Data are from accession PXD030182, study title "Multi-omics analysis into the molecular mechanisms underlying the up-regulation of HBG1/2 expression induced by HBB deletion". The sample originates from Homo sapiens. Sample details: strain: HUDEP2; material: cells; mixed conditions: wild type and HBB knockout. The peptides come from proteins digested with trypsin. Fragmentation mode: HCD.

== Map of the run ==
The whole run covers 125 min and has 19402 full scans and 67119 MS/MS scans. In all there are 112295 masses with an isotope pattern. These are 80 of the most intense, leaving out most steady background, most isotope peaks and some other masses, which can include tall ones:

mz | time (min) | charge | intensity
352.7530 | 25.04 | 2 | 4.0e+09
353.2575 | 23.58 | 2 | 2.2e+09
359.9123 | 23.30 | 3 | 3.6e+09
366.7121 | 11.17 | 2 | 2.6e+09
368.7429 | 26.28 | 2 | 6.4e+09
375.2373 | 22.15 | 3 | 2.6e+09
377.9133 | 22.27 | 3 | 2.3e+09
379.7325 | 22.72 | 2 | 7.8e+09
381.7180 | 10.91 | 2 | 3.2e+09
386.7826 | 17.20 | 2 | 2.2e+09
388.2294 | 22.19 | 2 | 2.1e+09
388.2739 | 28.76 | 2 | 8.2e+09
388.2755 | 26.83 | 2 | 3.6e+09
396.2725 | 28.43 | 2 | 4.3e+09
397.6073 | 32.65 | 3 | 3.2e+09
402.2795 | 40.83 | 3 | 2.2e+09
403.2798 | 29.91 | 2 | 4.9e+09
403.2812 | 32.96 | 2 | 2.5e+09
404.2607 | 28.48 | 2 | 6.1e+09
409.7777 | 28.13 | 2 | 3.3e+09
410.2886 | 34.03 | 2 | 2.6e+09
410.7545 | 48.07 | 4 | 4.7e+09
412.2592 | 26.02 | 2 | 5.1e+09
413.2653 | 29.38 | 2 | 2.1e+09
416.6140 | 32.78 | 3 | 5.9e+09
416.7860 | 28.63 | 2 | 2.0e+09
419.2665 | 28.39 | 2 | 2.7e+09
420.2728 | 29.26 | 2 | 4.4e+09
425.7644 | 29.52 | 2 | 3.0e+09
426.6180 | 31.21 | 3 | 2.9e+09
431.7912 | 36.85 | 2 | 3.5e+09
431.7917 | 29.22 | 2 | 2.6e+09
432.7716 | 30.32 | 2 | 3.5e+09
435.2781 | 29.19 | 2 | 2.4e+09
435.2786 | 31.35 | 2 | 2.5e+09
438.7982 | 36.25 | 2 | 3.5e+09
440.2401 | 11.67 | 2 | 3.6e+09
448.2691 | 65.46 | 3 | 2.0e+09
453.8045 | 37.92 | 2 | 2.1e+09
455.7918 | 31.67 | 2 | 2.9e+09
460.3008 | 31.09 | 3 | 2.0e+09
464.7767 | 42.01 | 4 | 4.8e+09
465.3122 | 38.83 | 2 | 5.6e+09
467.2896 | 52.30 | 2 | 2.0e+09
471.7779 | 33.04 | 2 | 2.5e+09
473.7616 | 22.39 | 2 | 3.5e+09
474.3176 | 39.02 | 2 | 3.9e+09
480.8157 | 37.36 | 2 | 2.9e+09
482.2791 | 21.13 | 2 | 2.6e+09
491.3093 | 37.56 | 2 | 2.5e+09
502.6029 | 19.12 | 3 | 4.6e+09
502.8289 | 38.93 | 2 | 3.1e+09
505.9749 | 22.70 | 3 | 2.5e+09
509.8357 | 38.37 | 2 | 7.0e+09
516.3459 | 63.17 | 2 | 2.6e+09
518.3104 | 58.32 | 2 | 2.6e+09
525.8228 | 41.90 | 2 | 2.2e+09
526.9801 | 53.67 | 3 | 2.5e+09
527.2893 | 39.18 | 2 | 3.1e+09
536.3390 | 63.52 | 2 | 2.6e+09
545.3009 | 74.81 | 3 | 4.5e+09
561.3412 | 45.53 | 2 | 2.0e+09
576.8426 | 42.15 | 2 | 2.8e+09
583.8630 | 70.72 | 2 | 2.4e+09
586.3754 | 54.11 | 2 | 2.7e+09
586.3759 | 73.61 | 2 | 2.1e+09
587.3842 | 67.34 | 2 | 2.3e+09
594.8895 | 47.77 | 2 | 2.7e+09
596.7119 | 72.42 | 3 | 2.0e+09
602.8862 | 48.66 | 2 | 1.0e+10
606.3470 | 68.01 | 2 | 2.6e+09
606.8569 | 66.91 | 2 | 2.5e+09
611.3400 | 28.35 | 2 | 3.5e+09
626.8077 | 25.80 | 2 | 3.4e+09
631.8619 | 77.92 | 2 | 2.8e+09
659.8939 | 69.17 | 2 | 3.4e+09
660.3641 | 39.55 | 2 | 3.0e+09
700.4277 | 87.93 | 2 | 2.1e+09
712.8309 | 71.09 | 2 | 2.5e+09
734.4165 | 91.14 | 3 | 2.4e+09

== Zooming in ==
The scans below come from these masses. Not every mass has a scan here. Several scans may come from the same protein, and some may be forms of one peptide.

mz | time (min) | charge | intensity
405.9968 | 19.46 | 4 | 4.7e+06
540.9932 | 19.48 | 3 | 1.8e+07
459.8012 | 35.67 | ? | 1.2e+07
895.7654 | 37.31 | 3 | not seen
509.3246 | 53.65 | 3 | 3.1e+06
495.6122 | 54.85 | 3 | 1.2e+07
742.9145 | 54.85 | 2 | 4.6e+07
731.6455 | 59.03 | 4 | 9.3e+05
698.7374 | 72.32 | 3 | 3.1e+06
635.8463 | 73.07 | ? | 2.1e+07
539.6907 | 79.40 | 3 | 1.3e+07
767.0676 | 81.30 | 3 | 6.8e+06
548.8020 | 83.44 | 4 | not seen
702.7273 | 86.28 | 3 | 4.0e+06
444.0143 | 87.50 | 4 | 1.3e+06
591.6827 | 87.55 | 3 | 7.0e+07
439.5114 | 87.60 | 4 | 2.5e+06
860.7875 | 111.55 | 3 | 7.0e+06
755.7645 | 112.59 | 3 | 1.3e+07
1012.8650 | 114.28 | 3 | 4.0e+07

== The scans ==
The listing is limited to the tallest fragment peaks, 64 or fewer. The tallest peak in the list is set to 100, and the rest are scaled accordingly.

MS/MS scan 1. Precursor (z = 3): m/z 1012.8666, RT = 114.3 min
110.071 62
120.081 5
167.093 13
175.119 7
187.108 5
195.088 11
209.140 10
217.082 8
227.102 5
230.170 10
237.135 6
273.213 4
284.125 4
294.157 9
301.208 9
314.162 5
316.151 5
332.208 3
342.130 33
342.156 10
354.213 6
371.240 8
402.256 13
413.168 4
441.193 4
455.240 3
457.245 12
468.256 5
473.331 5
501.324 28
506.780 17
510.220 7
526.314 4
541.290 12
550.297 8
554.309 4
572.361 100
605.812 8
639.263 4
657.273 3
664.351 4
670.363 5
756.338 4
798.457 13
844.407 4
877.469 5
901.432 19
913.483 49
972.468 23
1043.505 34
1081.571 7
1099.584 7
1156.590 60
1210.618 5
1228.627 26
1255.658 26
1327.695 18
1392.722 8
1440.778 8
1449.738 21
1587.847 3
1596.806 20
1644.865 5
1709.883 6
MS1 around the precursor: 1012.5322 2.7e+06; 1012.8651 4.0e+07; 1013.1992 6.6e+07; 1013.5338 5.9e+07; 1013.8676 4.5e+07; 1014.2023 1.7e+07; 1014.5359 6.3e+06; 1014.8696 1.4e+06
Marked peaks: 110.071 immonium H, 120.081 immonium F, 167.093 internal-GH-CO, 175.119 y1, 187.108 internal-VS, 195.088 internal-GH, 209.140 internal-HV-CO, 217.082 internal-SE, 227.102 internal-PE, 230.170 cleaved tag, 237.135 internal-HV, 273.213 a1, 294.157 internal-GHV, 301.208 b1, 316.151 internal-VSE, 342.130 internal-PED, 342.156 internal-FGH, 354.213 y3-NH3, 371.240 y3, 402.256 b2, 413.168 internal-APED, 455.240 internal-IFGH, 468.256 y4-NH3, 473.331 a3, 501.324 b3, 572.361 b4, 657.273 internal-PEDVSE, 670.363 y6, 798.457 b6, 844.407 y7, 901.432 y8, 913.483 b7, 972.468 y9, 1043.505 y10, 1081.571 b9-H2O, 1099.584 b9, 1156.590 y11, 1210.618 b10-H2O, 1228.627 b10, 1255.658 y12, 1327.695 b11, 1392.722 y13, 1440.778 b12, 1449.738 y14, 1587.847 b13, 1596.806 y15, 1644.865 b14, 1709.883 y16
Top candidate: [+229.1629]-ATVAPEDVSEVIFGHVLAAGC[+71.0371]GQNPVR
Certainty: high
From: Acetyl-CoA acetyltransferase, cytosolic (ACAT2, Q9BWD1)

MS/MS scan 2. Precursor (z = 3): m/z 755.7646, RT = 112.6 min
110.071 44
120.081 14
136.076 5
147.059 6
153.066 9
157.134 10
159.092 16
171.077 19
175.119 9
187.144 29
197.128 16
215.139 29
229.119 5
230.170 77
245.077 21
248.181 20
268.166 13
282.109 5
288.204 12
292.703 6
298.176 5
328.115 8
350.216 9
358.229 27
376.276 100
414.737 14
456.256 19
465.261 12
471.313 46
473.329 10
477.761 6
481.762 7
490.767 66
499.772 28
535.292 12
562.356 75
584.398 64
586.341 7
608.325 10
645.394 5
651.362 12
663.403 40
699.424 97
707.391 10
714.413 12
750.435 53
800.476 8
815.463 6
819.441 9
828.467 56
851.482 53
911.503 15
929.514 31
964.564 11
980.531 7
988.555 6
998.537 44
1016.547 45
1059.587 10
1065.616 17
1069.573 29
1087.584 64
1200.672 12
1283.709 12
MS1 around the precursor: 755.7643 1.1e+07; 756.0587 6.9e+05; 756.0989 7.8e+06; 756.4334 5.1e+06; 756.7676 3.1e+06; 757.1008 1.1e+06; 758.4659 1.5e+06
Marked peaks: 159.092 immonium W, 187.144 internal-IT-CO, 197.128 internal-IT-H2O, 215.139 internal-IT, 229.119 internal-LD, 230.170 cleaved tag, 245.077 internal-DE, 358.229 b1, 376.276 y1, 471.313 b2, 562.356 y2, 584.398 b3, 645.394 y3-H2O, 663.403 y3, 699.424 b4, 750.435 y4, 800.476 a5, 828.467 b5, 851.482 y5, 911.503 b6-H2O, 929.514 b6, 964.564 y6, 988.555 a7, 998.537 b7-H2O, 1016.547 b7, 1059.587 a8, 1065.616 y7, 1069.573 b8-H2O, 1087.584 b8, 1200.672 b9, 1283.709 b10-H2O
Top candidate: (tmt)-QLLDETSAITLTSTWK(tmt)
Certainty: very high
From: Transcription elongation regulator 1 (TCERG1, O14776)

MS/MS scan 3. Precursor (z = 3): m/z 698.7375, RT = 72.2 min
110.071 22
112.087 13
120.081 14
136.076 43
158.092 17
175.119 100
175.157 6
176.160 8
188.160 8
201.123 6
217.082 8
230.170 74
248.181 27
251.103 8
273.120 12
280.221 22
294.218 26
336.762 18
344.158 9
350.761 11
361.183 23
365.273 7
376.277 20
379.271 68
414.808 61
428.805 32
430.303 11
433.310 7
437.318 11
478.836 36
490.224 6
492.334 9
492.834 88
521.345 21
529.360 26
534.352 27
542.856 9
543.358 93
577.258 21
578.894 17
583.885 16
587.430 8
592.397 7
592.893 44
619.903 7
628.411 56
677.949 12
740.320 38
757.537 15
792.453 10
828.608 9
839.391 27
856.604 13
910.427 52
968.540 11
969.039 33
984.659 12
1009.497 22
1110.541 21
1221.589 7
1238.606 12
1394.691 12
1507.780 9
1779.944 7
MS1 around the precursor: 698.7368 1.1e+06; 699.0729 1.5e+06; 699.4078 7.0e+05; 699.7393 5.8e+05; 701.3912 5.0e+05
Marked peaks: 112.087 immonium R-NH3, 136.076 immonium Y, 158.092 y1-NH3, 175.119 y1, 201.123 internal-TV, 217.082 internal-SE, 230.170 cleaved tag, 251.103 internal-YS, 273.120 y2-NH3, 294.218 b1^2, 344.158 y3-NH3, 350.761 b2^2, 361.183 y3, 379.271 b3^2, 428.805 b4^2, 490.224 y4, 492.834 b5^2, 534.352 b6-H2O^2, 543.358 b6^2, 577.258 y5, 583.885 b7-H2O^2, 587.430 b1, 592.893 b7^2, 619.903 b8-NH3^2, 628.411 b8^2, 677.949 b9^2, 740.320 y6, 757.537 b3, 828.608 a4, 839.391 y7, 856.604 b4, 910.427 y8, 984.659 b5, 1009.497 y9, 1110.541 y10, 1238.606 y11, 1394.691 y13, 1507.780 y14
Top candidate: (tmt)-K(tmt)LGVQTVAVYSEADR
Certainty: very high
From: Methylcrotonoyl-CoA carboxylase subunit alpha, mitochondrial (MCCC1, Q96RQ3)

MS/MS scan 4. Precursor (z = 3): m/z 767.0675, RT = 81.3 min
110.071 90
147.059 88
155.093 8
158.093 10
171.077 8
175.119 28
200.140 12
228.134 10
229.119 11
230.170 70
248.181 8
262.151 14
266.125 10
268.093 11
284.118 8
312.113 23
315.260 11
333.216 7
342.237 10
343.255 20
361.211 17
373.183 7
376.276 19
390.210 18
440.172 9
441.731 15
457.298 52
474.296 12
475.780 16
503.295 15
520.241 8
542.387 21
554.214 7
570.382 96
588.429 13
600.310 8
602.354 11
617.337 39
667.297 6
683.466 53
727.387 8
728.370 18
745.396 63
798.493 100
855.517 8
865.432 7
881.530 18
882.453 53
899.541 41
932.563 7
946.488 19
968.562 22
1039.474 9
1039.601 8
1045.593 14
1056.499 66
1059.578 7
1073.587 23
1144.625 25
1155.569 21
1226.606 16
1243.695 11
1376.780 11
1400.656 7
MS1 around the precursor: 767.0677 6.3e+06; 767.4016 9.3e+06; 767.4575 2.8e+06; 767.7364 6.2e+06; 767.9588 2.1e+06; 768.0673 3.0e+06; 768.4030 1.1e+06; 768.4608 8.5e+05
Marked peaks: 110.071 immonium H, 158.093 y1-NH3, 175.119 y1, 200.140 internal-NL-CO, 228.134 internal-NL, 229.119 internal-LD, 230.170 cleaved tag, 262.151 y2, 266.125 internal-HQ, 284.118 internal-C[+71.0371]H-CO, 312.113 internal-C[+71.0371]H, 315.260 a1, 343.255 b1, 373.183 y3-NH3, 390.210 y3, 440.172 internal-C[+71.0371]HQ, 441.731 y7^2, 457.298 b2, 503.295 y4, 520.241 y8-NH3^2, 542.387 a3, 554.214 internal-C[+71.0371]HQN, 570.382 b3, 600.310 y5-NH3, 617.337 y5, 683.466 b4, 727.387 y6-H2O, 728.370 y6-NH3, 745.396 y6, 798.493 b5, 865.432 y7-NH3, 881.530 b6-H2O, 882.453 y7, 899.541 b6, 946.488 b14-H2O^2, 1039.474 y8-NH3, 1045.593 a7, 1056.499 y8, 1073.587 b7, 1144.625 b8, 1155.569 y9, 1226.606 y10, 1243.695 b9, 1400.656 y11
Top candidate: [+229.1629]-LNLLDTC[+71.0371]AVC[+71.0371]HQNIQSR
Certainty: high
From: Transcription intermediary factor 1-alpha (TRIM24, O15164)

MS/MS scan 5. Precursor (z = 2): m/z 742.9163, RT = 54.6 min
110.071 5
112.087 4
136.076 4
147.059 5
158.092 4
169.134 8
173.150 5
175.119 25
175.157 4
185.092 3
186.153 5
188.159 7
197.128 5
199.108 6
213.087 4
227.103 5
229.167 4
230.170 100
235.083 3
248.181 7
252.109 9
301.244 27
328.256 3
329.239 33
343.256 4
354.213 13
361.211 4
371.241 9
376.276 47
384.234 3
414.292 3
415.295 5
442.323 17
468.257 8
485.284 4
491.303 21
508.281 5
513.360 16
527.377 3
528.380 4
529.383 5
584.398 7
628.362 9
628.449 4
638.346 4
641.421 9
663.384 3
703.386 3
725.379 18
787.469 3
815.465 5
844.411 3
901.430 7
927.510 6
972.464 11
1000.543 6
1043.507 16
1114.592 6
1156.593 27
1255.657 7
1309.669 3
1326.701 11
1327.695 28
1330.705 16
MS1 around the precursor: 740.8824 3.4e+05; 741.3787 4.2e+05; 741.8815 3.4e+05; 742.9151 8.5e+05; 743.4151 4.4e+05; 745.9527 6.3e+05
Relative to scan 1, this peptide measures about 1551.76 Da lighter. Shared peaks include scan 1's y1, y3, y7, y8, y9, y10 and y11.
Marked peaks: 112.087 immonium R-NH3, 158.092 y1-NH3, 175.119 y1, 230.170 cleaved tag, 301.244 a1, 329.239 b1, 354.213 y3-NH3, 371.241 y3, 442.323 b2, 468.257 y4-NH3, 485.284 y4, 513.360 b3, 584.398 b4, 641.421 b5, 787.469 a6, 815.465 b6, 844.411 y7, 901.430 y8, 972.464 y9, 1000.543 b8, 1043.507 y10, 1114.592 b9, 1156.593 y11
Top candidate: [+229.1629]-VLAAGC[+71.0371]GQNPVR
Certainty: high
From: Acetyl-CoA acetyltransferase, cytosolic (ACAT2, Q9BWD1)

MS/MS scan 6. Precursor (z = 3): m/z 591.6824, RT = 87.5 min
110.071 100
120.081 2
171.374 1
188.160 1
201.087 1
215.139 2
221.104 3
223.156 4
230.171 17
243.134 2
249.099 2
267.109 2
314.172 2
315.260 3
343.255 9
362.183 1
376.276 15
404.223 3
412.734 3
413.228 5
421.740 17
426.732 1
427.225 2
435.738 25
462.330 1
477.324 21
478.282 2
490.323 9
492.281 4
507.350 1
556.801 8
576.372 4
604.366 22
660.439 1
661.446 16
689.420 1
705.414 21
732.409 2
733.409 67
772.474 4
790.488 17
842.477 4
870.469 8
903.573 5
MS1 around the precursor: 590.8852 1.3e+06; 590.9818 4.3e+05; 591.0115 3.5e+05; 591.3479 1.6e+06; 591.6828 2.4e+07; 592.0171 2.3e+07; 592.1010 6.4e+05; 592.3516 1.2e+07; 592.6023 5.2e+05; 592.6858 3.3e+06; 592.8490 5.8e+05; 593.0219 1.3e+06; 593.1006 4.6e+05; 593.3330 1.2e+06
Marked peaks: 110.071 immonium H, 120.081 immonium F, 201.087 internal-EA, 215.139 internal-LT, 230.171 cleaved tag, 243.134 internal-IE, 249.099 internal-EH-H2O, 267.109 internal-EH, 314.172 internal-IEA, 315.260 a1, 343.255 b1, 376.276 y1, 426.732 b5-H2O^2, 427.225 b5-NH3^2, 435.738 b5^2, 462.330 a2, 477.324 y2, 490.323 b2, 492.281 b6^2, 556.801 b7^2, 576.372 a3, 604.366 b3, 661.446 y4, 705.414 a4, 733.409 b4, 772.474 y5-H2O, 790.488 y5, 842.477 a5, 870.469 b5, 903.573 y6
Top candidate: (tmt)-LFNEHIEALTK(tmt)
Certainty: very high
From: Transcription elongation regulator 1 (TCERG1, O14776)

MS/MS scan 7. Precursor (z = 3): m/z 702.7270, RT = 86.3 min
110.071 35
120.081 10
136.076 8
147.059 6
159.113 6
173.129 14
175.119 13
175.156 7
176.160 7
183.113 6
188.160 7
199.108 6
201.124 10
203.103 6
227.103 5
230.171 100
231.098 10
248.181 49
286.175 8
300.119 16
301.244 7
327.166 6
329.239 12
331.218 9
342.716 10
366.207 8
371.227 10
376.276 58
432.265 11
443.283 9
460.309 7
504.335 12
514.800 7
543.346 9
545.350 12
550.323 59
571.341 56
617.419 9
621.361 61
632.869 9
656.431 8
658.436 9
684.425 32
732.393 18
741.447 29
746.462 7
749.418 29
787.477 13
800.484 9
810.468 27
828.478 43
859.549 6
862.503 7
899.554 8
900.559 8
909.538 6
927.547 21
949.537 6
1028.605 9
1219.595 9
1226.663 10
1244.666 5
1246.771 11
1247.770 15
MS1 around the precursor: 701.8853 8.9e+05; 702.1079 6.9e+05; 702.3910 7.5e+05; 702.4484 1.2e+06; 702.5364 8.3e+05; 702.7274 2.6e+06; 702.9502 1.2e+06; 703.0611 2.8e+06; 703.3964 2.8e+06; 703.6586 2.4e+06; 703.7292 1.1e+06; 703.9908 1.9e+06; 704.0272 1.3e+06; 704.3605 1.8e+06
Marked peaks: 173.129 internal-VT-CO, 183.113 internal-VT-H2O, 201.124 internal-VT, 203.103 internal-TE-CO, 230.171 cleaved tag, 231.098 internal-TE, 301.244 a1, 329.239 b1, 376.276 y1, 443.283 b2, 543.346 a3, 550.323 y2, 571.341 b3, 621.361 y3, 656.431 a4, 684.425 b4, 732.393 y4-NH3, 741.447 b5, 749.418 y4, 800.484 a6, 810.468 b6-H2O, 828.478 b6, 862.503 y5, 899.554 a7, 900.559 a7 isotope, 909.538 b7-H2O, 927.547 b7, 949.537 y6, 1226.663 b10-H2O, 1244.666 b10
Top candidate: [+229.1629]-VNQIGSVTESLQAC[+71.0371]K[+229.1629]
Certainty: low
Other contenders: [+229.1629]-VNQIGSVTESIQAC[+71.0371]K[+229.1629] (very low)
These differ only by I and L, which have the same mass.
From: Alpha-enolase (ENO1, P06733) (or a close relative)

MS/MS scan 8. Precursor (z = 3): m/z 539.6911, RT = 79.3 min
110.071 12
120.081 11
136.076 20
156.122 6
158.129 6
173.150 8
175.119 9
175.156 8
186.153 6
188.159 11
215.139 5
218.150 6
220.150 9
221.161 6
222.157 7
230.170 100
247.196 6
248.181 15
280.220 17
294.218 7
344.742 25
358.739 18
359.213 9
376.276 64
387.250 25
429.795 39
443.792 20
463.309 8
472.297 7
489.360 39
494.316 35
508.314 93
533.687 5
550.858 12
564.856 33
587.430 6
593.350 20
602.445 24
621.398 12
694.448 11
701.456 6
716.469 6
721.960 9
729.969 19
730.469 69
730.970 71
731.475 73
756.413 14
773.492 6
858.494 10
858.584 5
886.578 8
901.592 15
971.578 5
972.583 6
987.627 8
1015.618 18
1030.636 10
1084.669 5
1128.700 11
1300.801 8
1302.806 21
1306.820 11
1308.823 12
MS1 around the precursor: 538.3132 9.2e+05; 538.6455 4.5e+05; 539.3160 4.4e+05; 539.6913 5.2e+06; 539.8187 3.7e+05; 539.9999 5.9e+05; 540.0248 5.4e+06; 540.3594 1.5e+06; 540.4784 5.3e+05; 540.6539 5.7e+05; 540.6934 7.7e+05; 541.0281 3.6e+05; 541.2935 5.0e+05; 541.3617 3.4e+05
Marked peaks: 230.170 cleaved tag, 294.218 b1^2, 358.739 b2^2, 376.276 y1, 387.250 b3^2, 443.792 b4^2, 489.360 y2, 508.314 b5^2, 533.687 precursor-H2O^3, 564.856 b6^2, 587.430 b1, 602.445 y3, 621.398 b7^2, 716.469 b2, 773.492 b3, 858.584 a4, 886.578 b4, 901.592 y6, 987.627 a5, 1015.618 b5, 1030.636 y7, 1128.700 b6
Top candidate: (tmt)-K(tmt)EGLELLK(tmt)
Certainty: very high
From: Alpha-enolase (ENO1, P06733)

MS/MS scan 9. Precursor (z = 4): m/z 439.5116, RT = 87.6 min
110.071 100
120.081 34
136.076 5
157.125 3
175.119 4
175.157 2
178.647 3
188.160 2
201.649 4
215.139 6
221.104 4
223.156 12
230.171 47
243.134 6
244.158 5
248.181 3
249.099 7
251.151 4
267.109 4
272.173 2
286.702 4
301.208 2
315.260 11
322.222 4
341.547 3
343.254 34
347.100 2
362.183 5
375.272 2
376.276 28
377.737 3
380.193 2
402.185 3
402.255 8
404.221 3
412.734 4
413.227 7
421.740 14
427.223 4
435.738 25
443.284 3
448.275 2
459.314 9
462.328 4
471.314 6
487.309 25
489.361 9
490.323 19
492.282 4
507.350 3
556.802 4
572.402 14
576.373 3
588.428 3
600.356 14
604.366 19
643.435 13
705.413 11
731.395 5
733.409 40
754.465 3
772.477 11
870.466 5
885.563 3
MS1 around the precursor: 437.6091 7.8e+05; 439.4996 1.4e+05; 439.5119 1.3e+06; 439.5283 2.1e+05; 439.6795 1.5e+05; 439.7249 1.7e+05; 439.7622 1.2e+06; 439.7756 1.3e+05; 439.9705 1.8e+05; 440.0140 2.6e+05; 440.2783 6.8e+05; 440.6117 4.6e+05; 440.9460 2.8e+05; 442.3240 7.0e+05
Against scan 6, this peptide measures about 18.01 Da lighter. Recurring here: that scan's b2, b3, b4, b5, b5^2, b6^2, b7^2 and y1. Moved by the same mass: that scan's y2 to 459.314, y4 to 643.435, y5 to 772.477, y6 to 885.563.
Marked peaks: 110.071 immonium H, 120.081 immonium F, 215.139 internal-IE-CO, 223.156 internal-HI-CO, 230.171 cleaved tag, 243.134 internal-IE, 249.099 internal-EH-H2O, 251.151 internal-HI, 267.109 internal-EH, 286.702 y3^2, 315.260 a1, 322.222 y4^2, 341.547 y7^3, 343.254 b1, 362.183 internal-EHI-H2O, 376.276 y1, 377.737 y5-H2O^2, 380.193 internal-EHI, 427.223 b5-NH3^2, 435.738 b5^2, 443.284 y6^2, 459.314 y2, 462.328 a2, 490.323 b2, 492.282 b6^2, 556.802 b7^2, 572.402 y3, 576.373 a3, 604.366 b3, 643.435 y4, 705.413 a4, 733.409 b4, 754.465 y5-H2O, 772.477 y5, 870.466 b5, 885.563 y6
Top candidate: (tmt)-LFNEHIEALT(-h2o)K(tmt)
Certainty: high
From: Transcription elongation regulator 1 (TCERG1, O14776)

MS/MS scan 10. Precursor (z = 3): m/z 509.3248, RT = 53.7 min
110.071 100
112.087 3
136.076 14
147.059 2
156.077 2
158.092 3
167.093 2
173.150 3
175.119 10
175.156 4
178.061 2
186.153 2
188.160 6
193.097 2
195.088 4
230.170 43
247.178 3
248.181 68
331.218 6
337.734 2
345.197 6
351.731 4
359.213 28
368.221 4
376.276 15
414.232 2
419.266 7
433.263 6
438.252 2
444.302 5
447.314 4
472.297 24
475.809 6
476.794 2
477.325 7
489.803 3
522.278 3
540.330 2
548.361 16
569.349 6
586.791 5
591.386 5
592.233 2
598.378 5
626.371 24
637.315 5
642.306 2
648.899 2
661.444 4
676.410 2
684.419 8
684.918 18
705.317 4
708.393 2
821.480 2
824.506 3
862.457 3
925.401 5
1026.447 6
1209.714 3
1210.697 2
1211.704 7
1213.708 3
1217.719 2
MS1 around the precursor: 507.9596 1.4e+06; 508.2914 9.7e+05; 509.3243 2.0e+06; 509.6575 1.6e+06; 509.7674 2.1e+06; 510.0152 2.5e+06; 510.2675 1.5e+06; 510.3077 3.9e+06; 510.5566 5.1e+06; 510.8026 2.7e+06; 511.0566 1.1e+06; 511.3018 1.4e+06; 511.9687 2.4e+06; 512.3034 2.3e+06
Marked peaks: 136.076 immonium Y, 230.170 cleaved tag, 345.197 b1, 351.731 b2^2, 376.276 y1, 433.263 b3^2, 447.314 y2, 489.803 b4^2, 540.330 b5^2, 548.361 y3, 591.386 y6^2, 661.444 y4, 824.506 y5
Top candidate: (tmt)-DK(tmt)YITAK(tmt)
Certainty: high
From: Transcription elongation regulator 1 (TCERG1, O14776)

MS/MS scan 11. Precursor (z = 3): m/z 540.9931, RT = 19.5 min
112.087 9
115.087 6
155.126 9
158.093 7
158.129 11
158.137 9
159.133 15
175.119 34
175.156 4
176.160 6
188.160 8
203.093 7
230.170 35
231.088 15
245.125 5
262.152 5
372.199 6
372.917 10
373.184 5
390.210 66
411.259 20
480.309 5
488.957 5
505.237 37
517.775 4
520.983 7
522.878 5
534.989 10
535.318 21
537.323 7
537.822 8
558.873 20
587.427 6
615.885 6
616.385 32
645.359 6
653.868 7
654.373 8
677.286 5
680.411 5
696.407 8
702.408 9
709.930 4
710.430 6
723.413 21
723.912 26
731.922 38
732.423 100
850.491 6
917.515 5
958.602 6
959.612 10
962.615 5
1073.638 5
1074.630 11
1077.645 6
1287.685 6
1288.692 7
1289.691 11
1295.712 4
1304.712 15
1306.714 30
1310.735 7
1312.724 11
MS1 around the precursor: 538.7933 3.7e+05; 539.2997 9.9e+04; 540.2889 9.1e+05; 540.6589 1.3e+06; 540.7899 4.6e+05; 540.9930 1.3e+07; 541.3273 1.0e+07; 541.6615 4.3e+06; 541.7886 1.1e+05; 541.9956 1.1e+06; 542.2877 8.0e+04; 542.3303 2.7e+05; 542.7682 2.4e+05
Marked peaks: 112.087 immonium R-NH3, 158.093 y1-NH3, 175.119 y1, 230.170 cleaved tag, 245.125 y2-NH3, 262.152 y2, 372.199 y3-H2O, 373.184 y3-NH3, 390.210 y3, 505.237 y4, 517.775 y7^2, 534.989 precursor-H2O^3, 535.318 precursor-NH3^3, 558.873 b4^2, 587.427 b1, 616.385 b5^2, 677.286 y6, 680.411 b6^2
Top candidate: (tmt)-K(tmt)K(tmt)GDDQSR
Certainty: very high
From: T-complex protein 1 subunit gamma (CCT3, P49368)

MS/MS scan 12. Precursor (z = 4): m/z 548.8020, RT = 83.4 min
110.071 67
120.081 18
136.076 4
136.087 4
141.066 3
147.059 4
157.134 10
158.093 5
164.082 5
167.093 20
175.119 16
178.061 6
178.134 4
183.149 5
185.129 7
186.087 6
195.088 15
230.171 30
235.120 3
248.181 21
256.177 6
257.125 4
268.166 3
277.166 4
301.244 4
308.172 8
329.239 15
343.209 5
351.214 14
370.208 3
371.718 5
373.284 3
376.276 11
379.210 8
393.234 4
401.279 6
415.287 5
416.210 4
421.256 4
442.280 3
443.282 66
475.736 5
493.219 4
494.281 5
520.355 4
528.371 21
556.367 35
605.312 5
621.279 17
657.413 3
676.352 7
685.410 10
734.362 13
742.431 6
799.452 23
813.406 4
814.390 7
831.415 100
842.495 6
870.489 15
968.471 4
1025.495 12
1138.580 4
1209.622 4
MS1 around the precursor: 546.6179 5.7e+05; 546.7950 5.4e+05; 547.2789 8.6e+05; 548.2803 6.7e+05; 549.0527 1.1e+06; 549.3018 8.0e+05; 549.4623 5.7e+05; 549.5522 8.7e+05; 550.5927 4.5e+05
Marked peaks: 110.071 immonium H, 157.134 internal-AI-CO, 158.093 y1-NH3, 167.093 internal-GH-CO, 175.119 y1, 185.129 internal-AI, 186.087 internal-GGA, 195.088 internal-GH, 230.171 cleaved tag, 235.120 internal-HP, 268.166 internal-PLG, 301.244 a1, 308.172 internal-LGH, 329.239 b1, 379.210 internal-ALGH, 415.287 a2, 416.210 y8^2, 443.282 b2, 475.736 y9-H2O^2, 493.219 y4, 528.371 a3, 556.367 b3, 605.312 y12^2, 621.279 y6, 657.413 a4, 685.410 b4, 734.362 y7, 742.431 b5, 799.452 b6, 813.406 y8-H2O, 814.390 y8-NH3, 831.415 y8, 842.495 a7, 870.489 b7, 968.471 y9, 1025.495 y10, 1138.580 y11, 1209.622 y12
Top candidate: [+229.1629]-VNIEGGAIALGHPLGASGC[+71.0371]R
Certainty: high
From: Acetyl-CoA acetyltransferase, cytosolic (ACAT2, Q9BWD1)

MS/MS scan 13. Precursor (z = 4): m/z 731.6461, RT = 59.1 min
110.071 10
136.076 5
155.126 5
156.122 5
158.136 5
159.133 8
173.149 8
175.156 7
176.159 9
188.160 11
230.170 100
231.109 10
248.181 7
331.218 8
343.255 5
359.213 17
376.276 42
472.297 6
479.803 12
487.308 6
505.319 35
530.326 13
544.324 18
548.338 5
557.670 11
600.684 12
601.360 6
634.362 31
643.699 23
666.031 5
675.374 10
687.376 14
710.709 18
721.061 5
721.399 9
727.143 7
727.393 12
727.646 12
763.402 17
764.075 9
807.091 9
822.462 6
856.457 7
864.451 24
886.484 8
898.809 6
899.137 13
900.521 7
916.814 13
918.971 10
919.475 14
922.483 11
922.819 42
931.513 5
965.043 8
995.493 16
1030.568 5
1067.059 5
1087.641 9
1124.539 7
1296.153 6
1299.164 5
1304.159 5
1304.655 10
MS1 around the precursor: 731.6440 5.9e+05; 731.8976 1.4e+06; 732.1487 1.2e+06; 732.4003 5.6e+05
Marked peaks: 230.170 cleaved tag, 331.218 a1, 359.213 b1, 376.276 y1, 472.297 b2, 479.803 b4^2, 487.308 y2-H2O, 505.319 y2, 544.324 b5^2, 557.670 b8^3, 600.684 b9^3, 634.362 y3, 643.699 b10^3, 687.376 b11^3, 721.061 b12^3, 721.399 b12^3 isotope, 727.143 precursor-H2O^4, 727.393 precursor-NH3^4, 727.646 precursor-NH3^4 isotope, 763.402 y4, 764.075 b13^3, 807.091 b14^3, 864.451 y5, 900.521 b9^2, 918.971 y11^2, 919.475 y11^2 isotope, 965.043 b10^2, 995.493 y6, 1030.568 b11^2, 1087.641 b5, 1124.539 y7
Top candidate: (tmt)-EIK(tmt)EEPK(tmt)EEEMTEEEK(tmt)
Certainty: very high
From: Transcription elongation regulator 1 (TCERG1, O14776)

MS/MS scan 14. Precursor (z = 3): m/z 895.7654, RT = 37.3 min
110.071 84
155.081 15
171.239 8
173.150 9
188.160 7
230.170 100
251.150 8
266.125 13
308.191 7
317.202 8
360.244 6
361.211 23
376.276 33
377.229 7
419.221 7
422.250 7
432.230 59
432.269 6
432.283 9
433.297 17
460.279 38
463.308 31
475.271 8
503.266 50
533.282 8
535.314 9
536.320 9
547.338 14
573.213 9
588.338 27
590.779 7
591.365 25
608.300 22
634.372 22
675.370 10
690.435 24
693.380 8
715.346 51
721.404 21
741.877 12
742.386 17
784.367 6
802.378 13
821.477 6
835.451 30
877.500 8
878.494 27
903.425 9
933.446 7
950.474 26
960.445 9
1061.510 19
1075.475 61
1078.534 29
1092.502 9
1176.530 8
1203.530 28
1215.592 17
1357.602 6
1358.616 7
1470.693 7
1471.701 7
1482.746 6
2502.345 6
Marked peaks: 110.071 immonium H, 155.081 internal-PG, 230.170 cleaved tag, 251.150 internal-LH, 266.125 internal-HQ, 317.202 b1, 376.276 y1, 432.230 b2, 433.297 y2, 475.271 a3, 503.266 b3, 533.282 internal-PGLHQ, 547.338 y3, 573.213 internal-PDSTGD, 608.300 y9^2, 634.372 y4, 715.346 b5, 721.404 y5, 741.877 y12^2, 784.367 b6-H2O, 802.378 b6, 835.451 y6, 903.425 b7, 933.446 y7-NH3, 950.474 y7, 960.445 b8, 1061.510 y8-NH3, 1075.475 b9, 1078.534 y8, 1176.530 y21-NH3^2, 1203.530 b10, 1215.592 y9, 1357.602 b12, 1358.616 b12 isotope, 1470.693 b13, 1471.701 b13 isotope, 1482.746 y12
Top candidate: (tmt)-SDAPDSTGDQPGLHQDNSSNGK(tmt)
Certainty: very high
From: Transcription intermediary factor 1-alpha (TRIM24, O15164)

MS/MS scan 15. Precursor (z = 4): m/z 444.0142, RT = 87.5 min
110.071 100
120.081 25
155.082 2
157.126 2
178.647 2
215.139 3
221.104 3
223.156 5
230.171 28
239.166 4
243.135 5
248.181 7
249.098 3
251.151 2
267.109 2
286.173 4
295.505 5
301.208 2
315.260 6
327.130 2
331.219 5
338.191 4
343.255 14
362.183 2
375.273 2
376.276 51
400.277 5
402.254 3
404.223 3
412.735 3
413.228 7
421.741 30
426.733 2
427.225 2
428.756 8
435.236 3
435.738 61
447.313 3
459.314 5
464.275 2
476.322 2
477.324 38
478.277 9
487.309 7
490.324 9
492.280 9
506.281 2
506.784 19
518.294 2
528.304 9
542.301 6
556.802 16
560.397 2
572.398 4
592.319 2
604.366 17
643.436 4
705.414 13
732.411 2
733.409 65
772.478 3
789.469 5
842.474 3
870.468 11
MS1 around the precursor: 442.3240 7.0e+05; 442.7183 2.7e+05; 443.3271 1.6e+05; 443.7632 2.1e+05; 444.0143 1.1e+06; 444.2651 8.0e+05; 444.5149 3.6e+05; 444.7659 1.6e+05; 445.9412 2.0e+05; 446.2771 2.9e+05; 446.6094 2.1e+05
The same neutral mass as scan 6, in a different charge state and at about the same time. The peaks in common include scan 6's b3, b4, b5, b5^2, b6^2, b7^2, y1 and y2.
Marked peaks: 110.071 immonium H, 120.081 immonium F, 215.139 internal-LT, 223.156 internal-HI-CO, 230.171 cleaved tag, 239.166 y2^2, 243.135 internal-IE, 249.098 internal-EH-H2O, 251.151 internal-HI, 267.109 internal-EH, 315.260 a1, 343.255 b1, 376.276 y1, 426.733 b5-H2O^2, 427.225 b5-NH3^2, 435.738 b5^2, 459.314 y2-H2O, 477.324 y2, 490.324 b2, 492.280 b6^2, 556.802 b7^2, 572.398 y3-H2O, 592.319 b8^2, 604.366 b3, 643.436 y4-H2O, 705.414 a4, 733.409 b4, 772.478 y5-H2O, 842.474 a5, 870.468 b5
Top candidate: (tmt)-LFNEHIEALTK(tmt)
Certainty: very high
From: Transcription elongation regulator 1 (TCERG1, O14776)

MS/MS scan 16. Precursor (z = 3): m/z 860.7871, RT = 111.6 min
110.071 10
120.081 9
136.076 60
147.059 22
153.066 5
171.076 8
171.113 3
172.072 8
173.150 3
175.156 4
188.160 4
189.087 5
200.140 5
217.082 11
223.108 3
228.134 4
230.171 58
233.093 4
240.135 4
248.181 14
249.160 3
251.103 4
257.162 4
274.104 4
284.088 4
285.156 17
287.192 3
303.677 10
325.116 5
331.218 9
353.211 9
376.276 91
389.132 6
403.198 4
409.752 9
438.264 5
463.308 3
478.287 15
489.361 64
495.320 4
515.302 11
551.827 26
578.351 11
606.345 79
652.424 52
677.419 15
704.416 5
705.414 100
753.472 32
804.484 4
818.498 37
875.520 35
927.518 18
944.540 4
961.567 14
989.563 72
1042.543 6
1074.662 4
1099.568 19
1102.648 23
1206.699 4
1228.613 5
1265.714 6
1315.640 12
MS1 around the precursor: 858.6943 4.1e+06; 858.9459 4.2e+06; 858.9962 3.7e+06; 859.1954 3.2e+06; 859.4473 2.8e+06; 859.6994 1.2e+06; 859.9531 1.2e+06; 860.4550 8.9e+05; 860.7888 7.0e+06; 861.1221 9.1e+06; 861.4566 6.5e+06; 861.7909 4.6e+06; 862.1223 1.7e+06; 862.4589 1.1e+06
Marked peaks: 120.081 immonium F, 136.076 immonium Y, 171.113 internal-LG, 172.072 internal-GN, 189.087 internal-SE-CO, 200.140 internal-QV-CO, 217.082 internal-SE, 223.108 internal-YS-CO, 228.134 internal-QV, 230.171 cleaved tag, 233.093 internal-YS-H2O, 251.103 internal-YS, 274.104 internal-SEG, 285.156 internal-LGN, 331.218 b1, 376.276 y1, 389.132 internal-SEGD, 478.287 b2, 489.361 y2, 578.351 a3, 606.345 b3, 652.424 y3, 677.419 a4, 705.414 b4, 753.472 y4, 818.498 b5, 875.520 b6, 927.518 y5, 961.567 a7, 989.563 b7, 1042.543 y6, 1099.568 y7, 1102.648 b8, 1228.613 y8, 1265.714 b9, 1315.640 y9
Top candidate: [+229.1629]-TFQVLGNLYSEGDC[+71.0371]TYLK[+229.1629]
Certainty: high
From: Methylcrotonoyl-CoA carboxylase subunit alpha, mitochondrial (MCCC1, Q96RQ3)

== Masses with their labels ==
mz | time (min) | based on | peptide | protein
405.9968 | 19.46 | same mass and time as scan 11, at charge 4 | (tmt)-K(tmt)K(tmt)GDDQSR | CCT3
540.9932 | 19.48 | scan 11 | (tmt)-K(tmt)K(tmt)GDDQSR | CCT3
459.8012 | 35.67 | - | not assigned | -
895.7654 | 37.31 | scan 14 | (tmt)-SDAPDSTGDQPGLHQDNSSNGK(tmt) | TRIM24
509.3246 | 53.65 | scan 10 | (tmt)-DK(tmt)YITAK(tmt) | TCERG1
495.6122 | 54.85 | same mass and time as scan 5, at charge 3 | [+229.1629]-VLAAGC[+71.0371]GQNPVR | ACAT2
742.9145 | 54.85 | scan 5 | [+229.1629]-VLAAGC[+71.0371]GQNPVR | ACAT2
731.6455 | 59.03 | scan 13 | (tmt)-EIK(tmt)EEPK(tmt)EEEMTEEEK(tmt) | TCERG1
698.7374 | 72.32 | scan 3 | (tmt)-K(tmt)LGVQTVAVYSEADR | MCCC1
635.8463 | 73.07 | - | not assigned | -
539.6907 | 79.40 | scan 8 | (tmt)-K(tmt)EGLELLK(tmt) | ENO1
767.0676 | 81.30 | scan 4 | [+229.1629]-LNLLDTC[+71.0371]AVC[+71.0371]HQNIQSR | TRIM24
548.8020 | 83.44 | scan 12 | [+229.1629]-VNIEGGAIALGHPLGASGC[+71.0371]R | ACAT2
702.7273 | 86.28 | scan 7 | [+229.1629]-VNQIGSVTESLQAC[+71.0371]K[+229.1629] (I or L uncertain) | ENO1 (or a close relative)
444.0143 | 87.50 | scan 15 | (tmt)-LFNEHIEALTK(tmt) | TCERG1
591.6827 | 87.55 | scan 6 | (tmt)-LFNEHIEALTK(tmt) | TCERG1
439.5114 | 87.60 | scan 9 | (tmt)-LFNEHIEALT(-h2o)K(tmt) | TCERG1
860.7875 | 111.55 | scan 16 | [+229.1629]-TFQVLGNLYSEGDC[+71.0371]TYLK[+229.1629] | MCCC1
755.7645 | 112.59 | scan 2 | (tmt)-QLLDETSAITLTSTWK(tmt) | TCERG1
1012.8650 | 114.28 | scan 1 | [+229.1629]-ATVAPEDVSEVIFGHVLAAGC[+71.0371]GQNPVR | ACAT2

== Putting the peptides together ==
- Scans 1, 5 and 12: 3 peptides of Acetyl-CoA acetyltransferase, cytosolic (ACAT2, Q9BWD1). These scans cover residues 45-71 and 342-361 of its 397 residues.
- Scans 2, 6, 9, 10, 13 and 15: 4 peptides of Transcription elongation regulator 1 (TCERG1, O14776). These scans cover residues 501-516, 945-955, 963-978 and 1010-1016 of its 1098 residues.
- Scans 3 and 16: 2 peptides of Methylcrotonoyl-CoA carboxylase subunit alpha, mitochondrial (MCCC1, Q96RQ3). These scans cover residues 70-84 and 582-599 of its 725 residues.
- Scans 4 and 14: 2 peptides of Transcription intermediary factor 1-alpha (TRIM24, O15164). These scans cover residues 50-66 and 780-801 of its 1050 residues.
- Scans 7 and 8: 2 peptides of Alpha-enolase (ENO1, P06733). These scans cover residues 221-228 and 344-358 of its 434 residues. 1 of the peptides could also come from a close relative.